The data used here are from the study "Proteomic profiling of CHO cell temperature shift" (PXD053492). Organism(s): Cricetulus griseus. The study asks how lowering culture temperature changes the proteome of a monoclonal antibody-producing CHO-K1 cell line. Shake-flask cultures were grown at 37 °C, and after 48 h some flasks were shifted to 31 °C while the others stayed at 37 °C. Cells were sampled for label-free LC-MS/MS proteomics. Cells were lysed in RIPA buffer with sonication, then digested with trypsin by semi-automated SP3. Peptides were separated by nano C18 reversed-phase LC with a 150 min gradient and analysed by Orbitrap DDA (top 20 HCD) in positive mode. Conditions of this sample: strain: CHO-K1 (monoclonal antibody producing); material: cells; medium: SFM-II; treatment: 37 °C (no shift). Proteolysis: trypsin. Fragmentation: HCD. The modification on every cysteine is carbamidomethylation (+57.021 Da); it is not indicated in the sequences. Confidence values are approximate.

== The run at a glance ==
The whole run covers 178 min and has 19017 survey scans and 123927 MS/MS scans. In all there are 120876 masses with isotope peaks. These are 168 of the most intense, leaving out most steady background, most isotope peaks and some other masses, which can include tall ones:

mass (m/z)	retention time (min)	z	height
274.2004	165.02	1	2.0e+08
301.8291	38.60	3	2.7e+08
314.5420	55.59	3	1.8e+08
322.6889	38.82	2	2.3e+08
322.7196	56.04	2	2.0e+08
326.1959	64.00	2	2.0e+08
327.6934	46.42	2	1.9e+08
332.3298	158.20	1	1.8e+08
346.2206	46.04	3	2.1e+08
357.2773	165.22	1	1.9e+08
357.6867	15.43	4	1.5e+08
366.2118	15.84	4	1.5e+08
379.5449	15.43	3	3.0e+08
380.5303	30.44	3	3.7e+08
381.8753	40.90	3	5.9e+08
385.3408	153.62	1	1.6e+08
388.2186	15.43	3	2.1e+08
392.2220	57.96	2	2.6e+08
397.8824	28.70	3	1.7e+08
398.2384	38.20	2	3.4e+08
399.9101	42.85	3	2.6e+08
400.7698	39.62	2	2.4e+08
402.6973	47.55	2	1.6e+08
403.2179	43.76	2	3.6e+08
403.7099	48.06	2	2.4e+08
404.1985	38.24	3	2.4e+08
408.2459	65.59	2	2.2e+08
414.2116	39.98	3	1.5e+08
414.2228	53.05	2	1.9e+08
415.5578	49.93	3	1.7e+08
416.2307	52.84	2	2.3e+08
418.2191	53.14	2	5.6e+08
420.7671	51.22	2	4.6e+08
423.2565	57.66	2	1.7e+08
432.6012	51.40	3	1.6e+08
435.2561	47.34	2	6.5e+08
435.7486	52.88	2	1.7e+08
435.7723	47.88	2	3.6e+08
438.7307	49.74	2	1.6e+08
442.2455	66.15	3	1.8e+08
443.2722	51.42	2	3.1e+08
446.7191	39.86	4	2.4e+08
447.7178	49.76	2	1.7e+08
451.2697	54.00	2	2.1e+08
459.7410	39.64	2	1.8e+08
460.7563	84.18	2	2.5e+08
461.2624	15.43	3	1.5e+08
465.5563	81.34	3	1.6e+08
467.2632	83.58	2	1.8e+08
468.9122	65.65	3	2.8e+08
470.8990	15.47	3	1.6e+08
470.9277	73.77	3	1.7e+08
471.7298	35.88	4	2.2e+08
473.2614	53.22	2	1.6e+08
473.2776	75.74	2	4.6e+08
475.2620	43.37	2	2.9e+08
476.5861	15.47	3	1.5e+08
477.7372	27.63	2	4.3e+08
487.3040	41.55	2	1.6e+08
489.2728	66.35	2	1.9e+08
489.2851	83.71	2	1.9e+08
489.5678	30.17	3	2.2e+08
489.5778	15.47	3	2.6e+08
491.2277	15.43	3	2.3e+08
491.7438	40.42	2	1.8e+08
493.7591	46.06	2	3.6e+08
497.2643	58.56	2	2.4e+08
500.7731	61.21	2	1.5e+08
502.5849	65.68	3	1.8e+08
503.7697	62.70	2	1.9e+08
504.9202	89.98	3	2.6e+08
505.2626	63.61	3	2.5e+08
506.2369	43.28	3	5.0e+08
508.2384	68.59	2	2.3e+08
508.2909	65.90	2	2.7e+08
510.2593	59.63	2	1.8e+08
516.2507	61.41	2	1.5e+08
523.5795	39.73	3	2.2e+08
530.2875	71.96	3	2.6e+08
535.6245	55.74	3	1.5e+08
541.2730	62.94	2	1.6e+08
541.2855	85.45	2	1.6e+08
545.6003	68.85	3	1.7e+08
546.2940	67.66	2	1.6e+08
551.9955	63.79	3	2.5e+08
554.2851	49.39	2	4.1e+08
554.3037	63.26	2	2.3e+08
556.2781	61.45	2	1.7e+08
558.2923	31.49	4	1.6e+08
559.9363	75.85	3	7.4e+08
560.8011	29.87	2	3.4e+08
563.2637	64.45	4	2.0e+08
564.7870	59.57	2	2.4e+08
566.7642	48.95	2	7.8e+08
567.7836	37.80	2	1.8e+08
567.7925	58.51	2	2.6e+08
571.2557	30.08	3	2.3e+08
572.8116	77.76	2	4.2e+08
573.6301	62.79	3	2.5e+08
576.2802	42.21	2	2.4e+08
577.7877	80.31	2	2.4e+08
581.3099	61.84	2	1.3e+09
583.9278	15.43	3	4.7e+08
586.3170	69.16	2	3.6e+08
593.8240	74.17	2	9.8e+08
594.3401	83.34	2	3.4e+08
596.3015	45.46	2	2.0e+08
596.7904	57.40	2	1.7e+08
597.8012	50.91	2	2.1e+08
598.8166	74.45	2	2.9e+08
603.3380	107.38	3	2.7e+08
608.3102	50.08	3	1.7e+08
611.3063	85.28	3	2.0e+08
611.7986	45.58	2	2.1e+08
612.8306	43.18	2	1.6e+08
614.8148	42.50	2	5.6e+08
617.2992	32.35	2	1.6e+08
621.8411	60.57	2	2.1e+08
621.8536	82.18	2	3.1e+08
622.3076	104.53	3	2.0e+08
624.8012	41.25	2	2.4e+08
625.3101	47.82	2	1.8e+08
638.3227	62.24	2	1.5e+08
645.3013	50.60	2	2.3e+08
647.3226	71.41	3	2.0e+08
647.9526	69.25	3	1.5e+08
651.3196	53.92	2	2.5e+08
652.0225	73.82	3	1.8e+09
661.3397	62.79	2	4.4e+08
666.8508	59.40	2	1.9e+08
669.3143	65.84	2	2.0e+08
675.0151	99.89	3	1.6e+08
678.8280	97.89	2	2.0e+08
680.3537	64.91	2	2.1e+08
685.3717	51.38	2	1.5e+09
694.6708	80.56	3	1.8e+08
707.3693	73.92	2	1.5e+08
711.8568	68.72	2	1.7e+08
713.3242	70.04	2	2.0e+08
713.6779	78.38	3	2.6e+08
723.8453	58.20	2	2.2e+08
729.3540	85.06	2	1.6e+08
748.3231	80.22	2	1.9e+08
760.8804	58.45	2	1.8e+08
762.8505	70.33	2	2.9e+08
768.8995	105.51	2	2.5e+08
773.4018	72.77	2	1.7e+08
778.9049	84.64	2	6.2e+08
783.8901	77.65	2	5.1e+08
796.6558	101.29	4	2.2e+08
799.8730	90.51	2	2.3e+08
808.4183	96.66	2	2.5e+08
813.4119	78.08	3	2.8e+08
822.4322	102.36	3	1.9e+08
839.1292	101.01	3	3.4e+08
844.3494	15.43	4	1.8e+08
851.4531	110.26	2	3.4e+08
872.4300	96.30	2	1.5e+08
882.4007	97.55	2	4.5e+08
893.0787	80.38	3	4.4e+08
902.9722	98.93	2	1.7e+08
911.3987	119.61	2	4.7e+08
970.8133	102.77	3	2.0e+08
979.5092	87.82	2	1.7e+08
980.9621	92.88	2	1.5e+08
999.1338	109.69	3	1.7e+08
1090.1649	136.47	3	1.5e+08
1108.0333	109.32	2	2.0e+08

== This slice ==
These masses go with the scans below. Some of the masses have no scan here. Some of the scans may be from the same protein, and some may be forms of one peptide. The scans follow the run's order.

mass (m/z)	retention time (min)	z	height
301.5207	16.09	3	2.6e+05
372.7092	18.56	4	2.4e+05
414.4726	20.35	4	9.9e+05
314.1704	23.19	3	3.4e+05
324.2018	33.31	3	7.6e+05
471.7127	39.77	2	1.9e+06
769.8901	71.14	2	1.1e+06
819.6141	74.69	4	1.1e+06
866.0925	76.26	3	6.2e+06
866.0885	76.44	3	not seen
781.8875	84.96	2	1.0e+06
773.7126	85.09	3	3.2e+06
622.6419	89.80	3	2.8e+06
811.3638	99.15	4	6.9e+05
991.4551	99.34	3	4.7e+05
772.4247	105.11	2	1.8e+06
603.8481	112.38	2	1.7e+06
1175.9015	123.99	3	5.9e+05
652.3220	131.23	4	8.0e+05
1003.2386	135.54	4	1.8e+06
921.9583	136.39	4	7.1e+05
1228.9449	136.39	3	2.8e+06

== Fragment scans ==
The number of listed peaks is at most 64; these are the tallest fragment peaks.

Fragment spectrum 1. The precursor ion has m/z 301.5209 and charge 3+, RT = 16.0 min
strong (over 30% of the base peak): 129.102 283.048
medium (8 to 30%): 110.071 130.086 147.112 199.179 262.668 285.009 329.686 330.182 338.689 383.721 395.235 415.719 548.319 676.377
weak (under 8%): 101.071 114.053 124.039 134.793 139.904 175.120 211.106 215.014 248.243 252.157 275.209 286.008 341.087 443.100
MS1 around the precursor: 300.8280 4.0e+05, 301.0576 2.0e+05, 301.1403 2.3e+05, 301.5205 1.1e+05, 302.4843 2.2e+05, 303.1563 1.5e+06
Ion assignments:
101.07,immonium Q
129.10,y1-H2O+
130.09,y1-NH3+
147.11,y1+
199.18,a2+
275.21,y2+
330.18,y5-NH3++
338.69,y5++
395.24,y6++
548.32,y4+
676.38,y5+
Candidate sequences:
- IIQCLKK, probability 99%
Protein: Lon protease homolog, mitochondrial (Lonp1, A0A9J7G0I4)

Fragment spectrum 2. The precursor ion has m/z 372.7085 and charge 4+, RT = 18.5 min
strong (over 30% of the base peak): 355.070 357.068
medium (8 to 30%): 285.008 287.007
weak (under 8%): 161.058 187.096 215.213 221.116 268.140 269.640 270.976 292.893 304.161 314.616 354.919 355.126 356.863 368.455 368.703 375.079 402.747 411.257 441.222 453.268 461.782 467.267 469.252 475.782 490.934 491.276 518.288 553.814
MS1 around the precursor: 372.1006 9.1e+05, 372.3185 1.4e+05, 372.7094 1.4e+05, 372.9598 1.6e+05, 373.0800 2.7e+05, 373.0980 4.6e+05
Ion assignments:
221.12,y3++
268.14,b2-NH3+
269.64,y4++
304.16,y2+
368.46,parent-NH3++++
368.70,parent-NH3++++ M+1
402.75,b7-NH3++
411.26,b7++
441.22,y3+
467.27,b8-NH3++
475.78,b8++
518.29,y8++
553.81,y9++
Candidate sequences:
- QRPAVIREPHER, probability 90%
Protein: BMS1, ribosome biogenesis factor (Bms1, G3HKS8)

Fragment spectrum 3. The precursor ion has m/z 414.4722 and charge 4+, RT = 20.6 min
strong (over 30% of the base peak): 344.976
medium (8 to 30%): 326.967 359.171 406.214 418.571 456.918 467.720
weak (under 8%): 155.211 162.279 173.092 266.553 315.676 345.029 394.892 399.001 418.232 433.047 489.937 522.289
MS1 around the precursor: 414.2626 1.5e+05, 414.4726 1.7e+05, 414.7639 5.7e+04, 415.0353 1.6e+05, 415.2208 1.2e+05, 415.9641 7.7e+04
Ion assignments: -
Candidate sequences: unassigned

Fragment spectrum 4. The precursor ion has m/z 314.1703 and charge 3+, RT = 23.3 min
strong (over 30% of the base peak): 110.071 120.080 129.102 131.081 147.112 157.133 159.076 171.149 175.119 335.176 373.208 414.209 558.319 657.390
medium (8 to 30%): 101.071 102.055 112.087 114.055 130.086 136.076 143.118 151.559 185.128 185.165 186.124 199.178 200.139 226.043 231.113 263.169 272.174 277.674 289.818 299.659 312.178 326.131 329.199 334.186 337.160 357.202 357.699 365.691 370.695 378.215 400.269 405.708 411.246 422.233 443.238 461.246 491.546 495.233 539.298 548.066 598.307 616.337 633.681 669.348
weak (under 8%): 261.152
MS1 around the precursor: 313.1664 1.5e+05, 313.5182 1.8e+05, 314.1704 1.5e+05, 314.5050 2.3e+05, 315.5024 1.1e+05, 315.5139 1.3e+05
Ion assignments:
101.07,immonium Q
110.07,immonium H
129.10,y1-H2O+
130.09,y1-NH3+
147.11,y1+
299.66,y4++
335.18,y5++
337.16,int. AHQ
370.70,y6++
414.21,y7++
443.24,y3-H2O+
461.25,y3+
598.31,y4+
669.35,y5+
Candidate sequences:
- LSAAHQWK, probability 99%
Protein: BMS1, ribosome biogenesis factor (Bms1, G3HKS8)

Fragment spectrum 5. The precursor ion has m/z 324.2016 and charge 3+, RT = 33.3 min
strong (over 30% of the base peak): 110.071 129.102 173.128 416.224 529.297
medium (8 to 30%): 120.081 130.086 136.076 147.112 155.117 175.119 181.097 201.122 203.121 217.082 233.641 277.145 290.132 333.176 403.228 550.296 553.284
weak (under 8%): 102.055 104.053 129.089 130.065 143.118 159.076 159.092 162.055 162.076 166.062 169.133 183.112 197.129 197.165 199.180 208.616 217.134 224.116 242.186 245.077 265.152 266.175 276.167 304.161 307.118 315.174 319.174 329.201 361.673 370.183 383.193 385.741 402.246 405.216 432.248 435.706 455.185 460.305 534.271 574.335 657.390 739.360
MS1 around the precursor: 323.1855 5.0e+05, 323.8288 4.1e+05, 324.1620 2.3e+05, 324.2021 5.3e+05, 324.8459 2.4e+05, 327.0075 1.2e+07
Ion assignments:
102.06,immonium E
129.10,y1-H2O+
130.09,y1-NH3+
147.11,y1+
173.13,a2+
183.11,b2-H2O+
201.12,b2+
265.15,y5++
329.20,y6++
333.18,y3+
383.19,int. PVGE
385.74,y7++
432.25,y4+
529.30,y5+
657.39,y6+
Candidate sequences:
- SLLKPVGEK, probability 99%
Protein: BMS1, ribosome biogenesis factor (Bms1, G3HKS8)

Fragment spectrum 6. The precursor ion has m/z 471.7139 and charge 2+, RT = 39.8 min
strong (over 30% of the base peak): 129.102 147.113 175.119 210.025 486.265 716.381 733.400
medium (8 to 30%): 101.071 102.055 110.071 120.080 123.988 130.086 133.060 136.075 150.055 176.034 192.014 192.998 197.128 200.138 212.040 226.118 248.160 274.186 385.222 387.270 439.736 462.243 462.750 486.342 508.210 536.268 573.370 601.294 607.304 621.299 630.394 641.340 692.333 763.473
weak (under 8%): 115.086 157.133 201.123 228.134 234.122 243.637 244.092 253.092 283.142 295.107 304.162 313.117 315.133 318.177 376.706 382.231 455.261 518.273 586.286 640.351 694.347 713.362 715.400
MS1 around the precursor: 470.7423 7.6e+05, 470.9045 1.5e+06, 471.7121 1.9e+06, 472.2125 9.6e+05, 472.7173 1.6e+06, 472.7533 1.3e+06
Ion assignments: -
Candidate sequences: none found

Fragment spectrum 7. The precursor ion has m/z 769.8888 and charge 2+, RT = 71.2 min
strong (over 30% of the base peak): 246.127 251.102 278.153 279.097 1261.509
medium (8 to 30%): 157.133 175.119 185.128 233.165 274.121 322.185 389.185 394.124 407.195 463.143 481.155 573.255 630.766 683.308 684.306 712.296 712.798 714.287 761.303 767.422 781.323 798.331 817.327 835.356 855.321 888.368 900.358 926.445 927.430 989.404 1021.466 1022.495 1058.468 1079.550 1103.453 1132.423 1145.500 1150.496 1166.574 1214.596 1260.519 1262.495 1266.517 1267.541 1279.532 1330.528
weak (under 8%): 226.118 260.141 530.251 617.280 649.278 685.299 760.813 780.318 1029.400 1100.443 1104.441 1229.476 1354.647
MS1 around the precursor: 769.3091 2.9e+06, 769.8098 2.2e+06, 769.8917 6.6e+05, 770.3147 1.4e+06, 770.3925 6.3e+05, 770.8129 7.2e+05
Ion assignments:
157.13,a2+
175.12,y1+
185.13,b2+
322.19,y2+
1079.55,y10+
1166.57,y11+
1354.65,y13+
Candidate sequences:
- ALSTSGGTDNTLVFR, probability 90%
Protein: KN motif and ankyrin repeat domain-containing protein 2 (Kank2, A0A8C2MPA3)
Further peaks fit a co-eluting peptide: CIYNTAGFYCDR, 2+, precursor 770.31. Ions: b2+ 274.12, y6+ 817.33, y7+ 888.37, y8+ 989.40, y9+ 1103.45, y10+ 1266.52

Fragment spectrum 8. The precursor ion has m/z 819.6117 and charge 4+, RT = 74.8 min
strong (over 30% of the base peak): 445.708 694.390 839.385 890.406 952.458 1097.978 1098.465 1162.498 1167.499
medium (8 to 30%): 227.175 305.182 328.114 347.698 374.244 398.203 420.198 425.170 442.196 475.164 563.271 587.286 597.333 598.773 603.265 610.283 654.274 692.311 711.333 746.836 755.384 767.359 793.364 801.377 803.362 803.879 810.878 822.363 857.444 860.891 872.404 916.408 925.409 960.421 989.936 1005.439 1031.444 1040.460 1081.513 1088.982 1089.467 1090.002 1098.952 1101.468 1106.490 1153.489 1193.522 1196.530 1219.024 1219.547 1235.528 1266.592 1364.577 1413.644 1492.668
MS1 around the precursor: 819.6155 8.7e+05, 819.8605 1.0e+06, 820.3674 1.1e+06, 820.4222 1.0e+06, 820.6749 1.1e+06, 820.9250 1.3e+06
Ion assignments:
305.18,y3+
328.11,int. DPD
398.20,b4+
420.20,b8++
425.17,int. PDPD
442.20,int. PDTQ
445.71,y8++
475.16,int. EDTE
563.27,y5+
598.77,b11++
610.28,b6+
654.27,int. PDPDTQ
692.31,y6+
711.33,b7+
746.84,y13++
793.36,y7+
822.36,b8-NH3+
839.39,b8+
860.89,y15++
872.40,y8-H2O+
890.41,y8+
916.41,y16-H2O++
925.41,y16++
952.46,b9+
989.94,y17++
1005.44,y9+
1031.44,y18-H2O++
1040.46,y18++
1081.51,b10+
1088.98,y19-H2O++
1089.47,y10-NH3+
1097.98,y19++
1106.49,y10+
1153.49,y20-H2O++
1162.50,y20++
1193.52,b21++
1196.53,b11+
1219.02,y21++
1235.53,y11+
1364.58,y12+
1492.67,y13+
Candidate sequences:
- GKPDPDTQIEDTEEDIKEETDPTEEESAK, probability 99%
Protein: BMS1, ribosome biogenesis factor (Bms1, G3HKS8)

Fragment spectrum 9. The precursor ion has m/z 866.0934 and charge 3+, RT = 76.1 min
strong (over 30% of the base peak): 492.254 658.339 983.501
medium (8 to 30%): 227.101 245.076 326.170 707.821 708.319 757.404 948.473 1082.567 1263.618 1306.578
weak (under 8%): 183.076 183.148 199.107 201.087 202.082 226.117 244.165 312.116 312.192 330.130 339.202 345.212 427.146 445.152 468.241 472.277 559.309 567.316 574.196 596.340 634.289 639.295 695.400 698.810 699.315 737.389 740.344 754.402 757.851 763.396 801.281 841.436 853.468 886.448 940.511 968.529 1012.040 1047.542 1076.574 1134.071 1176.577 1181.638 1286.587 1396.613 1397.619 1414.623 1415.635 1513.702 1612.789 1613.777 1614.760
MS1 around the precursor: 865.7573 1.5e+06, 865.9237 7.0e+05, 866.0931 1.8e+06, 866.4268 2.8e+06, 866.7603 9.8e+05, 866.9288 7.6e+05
Ion assignments:
183.08,b2-H2O+
199.11,int. PT
201.09,b2+
226.12,int. PQ
227.10,int. PE
244.17,y2+
245.08,int. ED
312.12,b3-H2O+
326.17,int. VPE
330.13,b3+
339.20,int. PQL
345.21,y3+
427.15,b4-H2O+
445.15,b4+
468.24,int. PQLE
492.25,y9++
567.32,int. PQLEV
574.20,b5+
634.29,b12-H2O++
639.30,int. PEVPTD
658.34,y6+
698.81,b13-H2O++
699.32,b13-NH3++
707.82,b13++
708.32,b13++ M+1
757.40,y7+
801.28,b8-H2O+
886.45,y8+
983.50,y9+
1082.57,y10+
1181.64,y11+
1396.61,b13-H2O+
1397.62,b13-NH3+
1414.62,b13+
1415.64,b13+ M+1
1513.70,b14+
Candidate sequences:
- EAEDESGTKPQLEVVPEVPTDTPK via the M+1 peak, probability 80%
- EAEDESGTKPQ[Deamidated]LEVVPEVPTDTPK, probability 5%
The extra dalton could be deamidation or an isotope peak.
Protein: Lon protease homolog, mitochondrial (Lonp1, A0A9J7G0I4)

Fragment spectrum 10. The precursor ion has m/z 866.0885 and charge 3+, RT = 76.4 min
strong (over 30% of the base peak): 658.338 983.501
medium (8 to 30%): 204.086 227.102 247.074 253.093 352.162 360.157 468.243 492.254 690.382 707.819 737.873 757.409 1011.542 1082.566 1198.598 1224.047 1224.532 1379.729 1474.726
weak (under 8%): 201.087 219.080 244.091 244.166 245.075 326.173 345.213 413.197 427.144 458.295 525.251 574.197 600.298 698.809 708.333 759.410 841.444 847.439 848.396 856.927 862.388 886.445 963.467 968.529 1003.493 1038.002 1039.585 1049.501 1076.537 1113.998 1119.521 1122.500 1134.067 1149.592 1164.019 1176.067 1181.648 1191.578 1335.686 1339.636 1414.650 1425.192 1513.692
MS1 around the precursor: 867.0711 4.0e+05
Ion assignments:
201.09,b2+
227.10,int. PE
244.17,y2+
245.08,int. ED
326.17,int. VPE
345.21,y3+
427.14,b4-H2O+
468.24,int. PQLE
492.25,y9++
574.20,b5+
658.34,y6+
698.81,b13-H2O++
707.82,b13++
757.41,y7+
886.45,y8+
983.50,y9+
1011.54,y19++
1082.57,y10+
1181.65,y11+
1414.65,b13+
1513.69,b14+
Candidate sequences:
- EAEDESGTKPQLEVVPEVPTDTPK via the M+1 peak, probability 90%
Protein: Lon protease homolog, mitochondrial (Lonp1, A0A9J7G0I4)

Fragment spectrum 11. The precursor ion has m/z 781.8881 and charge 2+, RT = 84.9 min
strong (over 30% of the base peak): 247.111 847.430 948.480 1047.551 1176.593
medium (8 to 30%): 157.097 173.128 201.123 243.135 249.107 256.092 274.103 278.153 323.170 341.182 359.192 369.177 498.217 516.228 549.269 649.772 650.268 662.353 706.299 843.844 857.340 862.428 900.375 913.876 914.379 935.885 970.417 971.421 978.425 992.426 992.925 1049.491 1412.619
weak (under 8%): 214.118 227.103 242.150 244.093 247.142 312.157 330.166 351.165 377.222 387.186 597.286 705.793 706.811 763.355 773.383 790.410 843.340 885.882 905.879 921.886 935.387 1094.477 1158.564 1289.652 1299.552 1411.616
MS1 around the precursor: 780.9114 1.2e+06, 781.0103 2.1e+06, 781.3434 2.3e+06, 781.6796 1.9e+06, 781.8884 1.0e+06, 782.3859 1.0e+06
Ion assignments:
173.13,int. SL-CO
201.12,int. SL
242.15,int. QL
243.14,int. LE
256.09,b3-H2O+
274.10,b3+
278.15,y2+
312.16,int. SLE-H2O
330.17,int. SLE
359.19,a4+
369.18,b4-H2O+
377.22,y3+
387.19,b4+
498.22,b5-H2O+
516.23,b5+
549.27,y5+
597.29,b6-H2O+
662.35,y6+
790.41,y7+
847.43,y8+
948.48,y9+
1047.55,y10+
1176.59,y11+
Candidate sequences:
- EGSLEVTGQLGDVMK, probability 99%
Protein: Lon protease homolog, mitochondrial (Lonp1, A0A9J7G0I4)

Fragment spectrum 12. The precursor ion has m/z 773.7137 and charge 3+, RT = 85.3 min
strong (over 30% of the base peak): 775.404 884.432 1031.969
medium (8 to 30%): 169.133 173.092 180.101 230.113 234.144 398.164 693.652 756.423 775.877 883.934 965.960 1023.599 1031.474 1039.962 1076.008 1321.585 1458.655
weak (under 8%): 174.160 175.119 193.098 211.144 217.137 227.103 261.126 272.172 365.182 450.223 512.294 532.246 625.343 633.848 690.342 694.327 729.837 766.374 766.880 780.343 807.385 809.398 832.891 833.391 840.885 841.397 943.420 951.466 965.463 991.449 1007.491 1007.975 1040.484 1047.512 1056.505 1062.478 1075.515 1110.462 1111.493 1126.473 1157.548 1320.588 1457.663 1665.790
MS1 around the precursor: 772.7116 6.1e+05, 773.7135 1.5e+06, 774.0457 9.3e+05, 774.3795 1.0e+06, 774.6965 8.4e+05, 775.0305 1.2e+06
Ion assignments: -
Candidate sequences: no peptide assigned

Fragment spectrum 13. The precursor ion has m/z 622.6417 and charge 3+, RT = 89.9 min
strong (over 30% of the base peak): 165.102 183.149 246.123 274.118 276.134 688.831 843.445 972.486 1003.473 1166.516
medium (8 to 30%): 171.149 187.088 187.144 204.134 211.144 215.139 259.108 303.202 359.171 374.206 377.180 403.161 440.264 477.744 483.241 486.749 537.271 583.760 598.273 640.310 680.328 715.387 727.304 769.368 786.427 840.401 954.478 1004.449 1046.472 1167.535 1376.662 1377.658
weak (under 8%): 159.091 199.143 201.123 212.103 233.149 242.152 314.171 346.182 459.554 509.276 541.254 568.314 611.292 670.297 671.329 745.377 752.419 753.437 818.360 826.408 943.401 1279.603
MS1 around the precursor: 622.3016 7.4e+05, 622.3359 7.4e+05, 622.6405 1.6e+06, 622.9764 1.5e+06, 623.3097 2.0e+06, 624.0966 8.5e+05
Ion assignments:
259.11,b2-NH3+
276.13,b2+
346.18,y3+
359.17,b3-H2O+
374.21,int. PLY
377.18,b3+
483.24,y4+
537.27,int. PLYY
583.76,y9++
598.27,y5+
640.31,y10++
680.33,y11-NH3++
688.83,y11++
727.30,y6+
745.38,y12++
840.40,y7+
1003.47,y8+
1166.52,y9+
1279.60,y10+
1376.66,y11+
1377.66,y11+ M+1
Candidate sequences:
- FQTIPLYYIEDHNGR, probability 99%
Protein: BMS1, ribosome biogenesis factor (Bms1, G3HKS8)

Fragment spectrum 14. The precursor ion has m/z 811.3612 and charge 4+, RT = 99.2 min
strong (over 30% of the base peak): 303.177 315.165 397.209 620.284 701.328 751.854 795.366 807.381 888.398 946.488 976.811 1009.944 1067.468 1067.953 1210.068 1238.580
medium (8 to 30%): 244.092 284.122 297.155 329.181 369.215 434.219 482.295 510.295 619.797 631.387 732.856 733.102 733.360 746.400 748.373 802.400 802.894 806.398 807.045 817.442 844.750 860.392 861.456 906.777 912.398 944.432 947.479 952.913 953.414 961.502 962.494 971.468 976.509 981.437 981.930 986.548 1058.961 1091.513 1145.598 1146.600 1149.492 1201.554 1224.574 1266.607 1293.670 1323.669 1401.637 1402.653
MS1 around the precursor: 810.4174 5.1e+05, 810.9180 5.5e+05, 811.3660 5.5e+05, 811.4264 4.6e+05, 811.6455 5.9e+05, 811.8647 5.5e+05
Ion assignments:
244.09,int. GGE
297.16,int. KGE-H2O
303.18,y2+
315.17,int. KGE
434.22,y3+
619.80,y10++
620.28,y5+
631.39,b5+
701.33,y11++
746.40,b6+
748.37,y6+
751.85,y12++
795.37,y13++
817.44,b7+
861.46,y7+
888.40,y15++
912.40,b17-H2O++
946.49,b8+
952.91,y16++
953.41,y16++ M+1
981.44,y17++
981.93,y17++ M+1
1009.94,y18++
1058.96,y19-NH3++
1067.47,y19++
1067.95,b19-NH3++
1091.51,y9+
1224.57,b10+
1238.58,y10+
1401.64,y11+
Candidate sequences:
- LKELFDAEYDGGEGESTYFDDLKGEMQR, probability 99%
Protein: BMS1, ribosome biogenesis factor (Bms1, G3HKS8)

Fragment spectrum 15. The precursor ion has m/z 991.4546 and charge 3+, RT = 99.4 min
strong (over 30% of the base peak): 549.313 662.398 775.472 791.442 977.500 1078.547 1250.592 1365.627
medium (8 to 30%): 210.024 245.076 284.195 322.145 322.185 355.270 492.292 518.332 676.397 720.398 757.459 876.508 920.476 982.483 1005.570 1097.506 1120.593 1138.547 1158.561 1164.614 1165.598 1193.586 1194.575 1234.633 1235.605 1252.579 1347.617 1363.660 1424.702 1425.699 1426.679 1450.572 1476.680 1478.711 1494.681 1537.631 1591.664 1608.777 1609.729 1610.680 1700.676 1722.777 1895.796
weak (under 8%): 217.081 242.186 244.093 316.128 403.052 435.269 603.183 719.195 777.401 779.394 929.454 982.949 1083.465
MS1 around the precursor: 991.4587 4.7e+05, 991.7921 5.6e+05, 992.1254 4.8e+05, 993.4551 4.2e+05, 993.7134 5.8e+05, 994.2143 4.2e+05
Ion assignments:
217.08,int. DT
242.19,b2+
244.09,int. NE
245.08,int. ED
322.19,y2+
355.27,b3+
435.27,y3+
492.29,y4+
518.33,b4+
549.31,y5+
662.40,y6+
676.40,b6+
757.46,b7-H2O+
775.47,b7+
791.44,y7+
876.51,b8+
920.48,y8+
977.50,y9+
1005.57,b9+
1078.55,y10+
1120.59,b10+
1193.59,y11+
1234.63,b11+
1250.59,y12+
1347.62,y13-H2O+
1363.66,b12+
1365.63,y13+
1476.68,y14-H2O+
1478.71,b13+
1494.68,y14+
1591.66,y15-H2O+
1609.73,y15+
1722.78,b15+
Candidate sequences:
- KLIYGTVTEDNEDEDGDTGEELGGLFR, probability 99%
Protein: BMS1, ribosome biogenesis factor (Bms1, G3HKS8)

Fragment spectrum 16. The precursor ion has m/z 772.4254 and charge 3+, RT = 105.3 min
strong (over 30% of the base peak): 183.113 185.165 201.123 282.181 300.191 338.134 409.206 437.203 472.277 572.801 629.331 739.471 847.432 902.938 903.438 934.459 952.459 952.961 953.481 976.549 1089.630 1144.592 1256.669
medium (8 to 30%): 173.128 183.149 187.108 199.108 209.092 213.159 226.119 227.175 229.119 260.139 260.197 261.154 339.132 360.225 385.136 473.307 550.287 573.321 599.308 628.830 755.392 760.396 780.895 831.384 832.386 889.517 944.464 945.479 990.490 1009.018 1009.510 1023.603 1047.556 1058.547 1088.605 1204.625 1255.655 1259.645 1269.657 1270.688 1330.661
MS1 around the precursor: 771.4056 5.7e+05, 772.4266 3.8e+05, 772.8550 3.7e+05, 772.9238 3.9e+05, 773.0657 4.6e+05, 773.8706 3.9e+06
Ion assignments: -
Candidate sequences: no reliable match

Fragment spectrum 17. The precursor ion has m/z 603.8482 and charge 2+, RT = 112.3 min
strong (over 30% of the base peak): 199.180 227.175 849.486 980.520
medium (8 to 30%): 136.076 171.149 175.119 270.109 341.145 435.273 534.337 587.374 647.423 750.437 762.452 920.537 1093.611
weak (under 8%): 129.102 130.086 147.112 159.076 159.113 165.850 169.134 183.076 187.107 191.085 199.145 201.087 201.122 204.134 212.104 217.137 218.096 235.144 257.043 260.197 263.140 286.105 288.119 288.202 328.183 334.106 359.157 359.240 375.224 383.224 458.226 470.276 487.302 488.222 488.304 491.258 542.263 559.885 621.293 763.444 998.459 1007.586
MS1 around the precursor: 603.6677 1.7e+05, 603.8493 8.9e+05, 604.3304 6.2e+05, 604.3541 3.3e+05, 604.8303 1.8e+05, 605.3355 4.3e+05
Ion assignments:
175.12,y1+
199.18,a2+
227.18,b2+
288.20,y2+
334.11,int. MSD
435.27,y3+
534.34,y4+
542.26,b5-H2O+
647.42,y5+
762.45,y6+
849.49,y7+
980.52,y8+
1093.61,y9+
Candidate sequences:
- LLMSDIVFIR, probability 99%
Protein: BMS1, ribosome biogenesis factor (Bms1, G3HKS8)

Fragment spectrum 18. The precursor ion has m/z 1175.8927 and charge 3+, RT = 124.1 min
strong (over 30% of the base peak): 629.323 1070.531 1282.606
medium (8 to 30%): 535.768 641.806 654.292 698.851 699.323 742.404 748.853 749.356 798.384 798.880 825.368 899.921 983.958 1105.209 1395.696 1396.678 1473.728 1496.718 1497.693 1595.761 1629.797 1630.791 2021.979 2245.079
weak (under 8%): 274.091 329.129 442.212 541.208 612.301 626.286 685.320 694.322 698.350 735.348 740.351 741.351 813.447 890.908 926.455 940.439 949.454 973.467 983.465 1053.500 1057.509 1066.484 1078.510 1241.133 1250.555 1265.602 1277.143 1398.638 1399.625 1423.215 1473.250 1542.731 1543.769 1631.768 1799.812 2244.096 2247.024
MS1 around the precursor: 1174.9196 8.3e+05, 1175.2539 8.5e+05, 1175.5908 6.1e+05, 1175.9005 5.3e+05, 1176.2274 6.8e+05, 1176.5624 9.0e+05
Ion assignments:
329.13,int. PCA
442.21,int. PCAL
535.77,y9++
541.21,int. PDPCA
612.30,y5-NH3+
629.32,y5+
641.81,y11++
654.29,int. PDPCAL
694.32,b6+
698.35,y12++
698.85,y12++ M+1
699.32,b13++
742.40,y6+
748.85,b14++
749.36,b14++ M+1
798.38,b15++
798.88,b15++ M+1
813.45,y7+
825.37,b7+
890.91,b17-NH3++
940.44,b18-NH3++
973.47,y8+
983.47,b19-H2O++
983.96,b19-NH3++
1053.50,y9-NH3+
1070.53,y9+
1078.51,b10+
1250.56,b12+
1265.60,y11-NH3+
1282.61,y11+
1395.70,y12+
1497.69,b28++
1595.76,b15+
1629.80,y14+
1630.79,y14+ M+1
2244.10,b21+
Candidate sequences:
- NNSQIHMPGVGDFVVSDVSFLPDPCALPEQQK, probability 99%
Protein: BMS1, ribosome biogenesis factor (Bms1, G3HKS8)

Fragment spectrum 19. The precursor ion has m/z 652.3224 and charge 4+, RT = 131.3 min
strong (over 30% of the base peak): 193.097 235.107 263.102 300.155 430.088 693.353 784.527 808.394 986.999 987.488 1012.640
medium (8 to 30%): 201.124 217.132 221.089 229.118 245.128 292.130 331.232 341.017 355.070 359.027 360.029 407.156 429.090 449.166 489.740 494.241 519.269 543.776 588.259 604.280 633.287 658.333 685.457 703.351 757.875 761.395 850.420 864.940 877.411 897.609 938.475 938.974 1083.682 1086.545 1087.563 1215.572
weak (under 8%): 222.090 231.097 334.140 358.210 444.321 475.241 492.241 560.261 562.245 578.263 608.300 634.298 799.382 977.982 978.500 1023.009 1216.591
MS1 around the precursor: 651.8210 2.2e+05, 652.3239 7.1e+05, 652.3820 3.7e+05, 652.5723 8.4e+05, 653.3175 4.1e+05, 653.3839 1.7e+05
Ion assignments:
201.12,int. DL-CO
217.13,int. PF-CO
229.12,int. DL
231.10,int. TE
235.11,a2+
245.13,int. PF
263.10,b2+
300.16,int. ADL
334.14,b3+
358.21,int. PFI
449.17,b4+
475.24,y3+
494.24,y7++
543.78,y8++
562.25,b5+
604.28,y4+
608.30,y9++
633.29,b6+
658.33,y16+++
693.35,y11++
703.35,y5+
757.88,y12++
799.38,y13-H2O++
808.39,y13++
850.42,y6+
864.94,y14++
877.41,b8+
938.48,y15++
938.97,y15++ M+1
977.98,y16-H2O++
978.50,y16-NH3++
987.00,y16++
987.49,y7+
1086.55,y8+
1215.57,y9+
Candidate sequences:
- DFADLAPFITEGLEVHFVEHYR via the M+1 peak, probability 99%
Protein: Lon protease homolog, mitochondrial (Lonp1, A0A9J7G0I4)

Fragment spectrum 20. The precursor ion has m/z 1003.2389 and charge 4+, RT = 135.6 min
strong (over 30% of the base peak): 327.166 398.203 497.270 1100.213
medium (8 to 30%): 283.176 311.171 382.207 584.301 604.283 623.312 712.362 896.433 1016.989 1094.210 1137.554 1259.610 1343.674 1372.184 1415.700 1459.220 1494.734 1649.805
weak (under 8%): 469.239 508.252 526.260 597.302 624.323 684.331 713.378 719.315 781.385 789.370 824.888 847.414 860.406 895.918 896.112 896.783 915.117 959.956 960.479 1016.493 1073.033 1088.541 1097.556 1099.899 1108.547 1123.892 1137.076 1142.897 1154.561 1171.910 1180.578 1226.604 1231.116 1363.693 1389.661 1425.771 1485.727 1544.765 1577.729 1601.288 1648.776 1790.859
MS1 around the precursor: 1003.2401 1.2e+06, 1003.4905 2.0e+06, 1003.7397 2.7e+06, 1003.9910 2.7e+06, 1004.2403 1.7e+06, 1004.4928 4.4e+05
Ion assignments: -
Candidate sequences: no reliable match

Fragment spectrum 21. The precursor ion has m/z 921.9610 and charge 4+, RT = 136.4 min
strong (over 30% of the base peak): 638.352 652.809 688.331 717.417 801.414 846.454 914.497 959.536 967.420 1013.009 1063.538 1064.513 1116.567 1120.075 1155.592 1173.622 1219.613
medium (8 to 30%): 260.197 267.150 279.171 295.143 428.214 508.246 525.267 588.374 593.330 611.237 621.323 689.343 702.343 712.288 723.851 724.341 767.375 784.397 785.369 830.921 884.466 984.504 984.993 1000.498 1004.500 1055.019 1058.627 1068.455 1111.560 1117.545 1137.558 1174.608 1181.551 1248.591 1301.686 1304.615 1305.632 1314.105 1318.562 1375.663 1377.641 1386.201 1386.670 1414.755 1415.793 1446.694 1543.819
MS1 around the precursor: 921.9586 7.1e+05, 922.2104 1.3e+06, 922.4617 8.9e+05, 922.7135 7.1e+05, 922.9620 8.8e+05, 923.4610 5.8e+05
Ion assignments:
260.20,y2+
428.21,b4+
508.25,b5-NH3+
525.27,b5+
588.37,y5+
621.32,b6-NH3+
638.35,b6+
717.42,y6+
784.40,b7-NH3+
801.41,b7+
846.45,y7+
884.47,y15++
914.50,b8+
959.54,y8+
984.50,y17++
1004.50,y18-NH3++
1013.01,y18++
1055.02,y19-NH3++
1058.63,y9+
1063.54,y19++
1111.56,y20-NH3++
1116.57,b10+
1120.08,y20++
1155.59,y21++
1173.62,y10+
1219.61,y23++
1301.69,y11+
1304.62,b12+
1314.11,b25++
1375.66,b13+
1377.64,y26-NH3++
1386.20,y26++
1414.76,y12+
1446.69,b14+
1543.82,y13+
Candidate sequences:
- VVDNPIYLSDMGAALTGAESHELQDVLEETNILK, probability 99%
Protein: Lon protease homolog, mitochondrial (Lonp1, A0A9J7G0I4)

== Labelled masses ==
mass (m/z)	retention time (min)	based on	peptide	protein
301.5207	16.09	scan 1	IIQCLKK	Lonp1
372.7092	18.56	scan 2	QRPAVIREPHER	Bms1
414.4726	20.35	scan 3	unknown	-
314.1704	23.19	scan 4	LSAAHQWK	Bms1
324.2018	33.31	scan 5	SLLKPVGEK	Bms1
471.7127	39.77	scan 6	unknown	-
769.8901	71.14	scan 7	ALSTSGGTDNTLVFR	Kank2
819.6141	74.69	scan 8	GKPDPDTQIEDTEEDIKEETDPTEEESAK	Bms1
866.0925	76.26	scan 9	EAEDESGTKPQLEVVPEVPTDTPK via the M+1 peak (uncertain)	Lonp1
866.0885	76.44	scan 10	EAEDESGTKPQLEVVPEVPTDTPK via the M+1 peak	Lonp1
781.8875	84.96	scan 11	EGSLEVTGQLGDVMK	Lonp1
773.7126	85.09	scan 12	unknown	-
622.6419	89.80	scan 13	FQTIPLYYIEDHNGR	Bms1
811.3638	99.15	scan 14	LKELFDAEYDGGEGESTYFDDLKGEMQR	Bms1
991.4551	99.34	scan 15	KLIYGTVTEDNEDEDGDTGEELGGLFR	Bms1
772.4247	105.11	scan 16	unknown	-
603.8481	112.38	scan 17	LLMSDIVFIR	Bms1
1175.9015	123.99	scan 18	NNSQIHMPGVGDFVVSDVSFLPDPCALPEQQK	Bms1
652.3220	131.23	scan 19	DFADLAPFITEGLEVHFVEHYR via the M+1 peak	Lonp1
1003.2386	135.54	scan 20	unknown	-
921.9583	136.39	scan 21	VVDNPIYLSDMGAALTGAESHELQDVLEETNILK	Lonp1
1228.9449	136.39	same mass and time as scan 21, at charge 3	VVDNPIYLSDMGAALTGAESHELQDVLEETNILK	Lonp1

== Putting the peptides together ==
- Scans 1, 9, 10, 11, 19 and 21: 5 peptides of Lon protease homolog, mitochondrial (Lonp1, A0A9J7G0I4). These scans cover residues 245-268, 324-357, 573-579, 797-811 and 919-940 of its 960 residues.
- Scans 2, 4, 5, 8, 13, 14, 15, 17 and 18: 9 peptides of BMS1, ribosome biogenesis factor (Bms1, G3HKS8). These scans cover residues 293-324, 547-554, 685-711, 788-816, 826-853, 947-961, 1086-1095, 1111-1119 and 1190-1201 of its 1276 residues.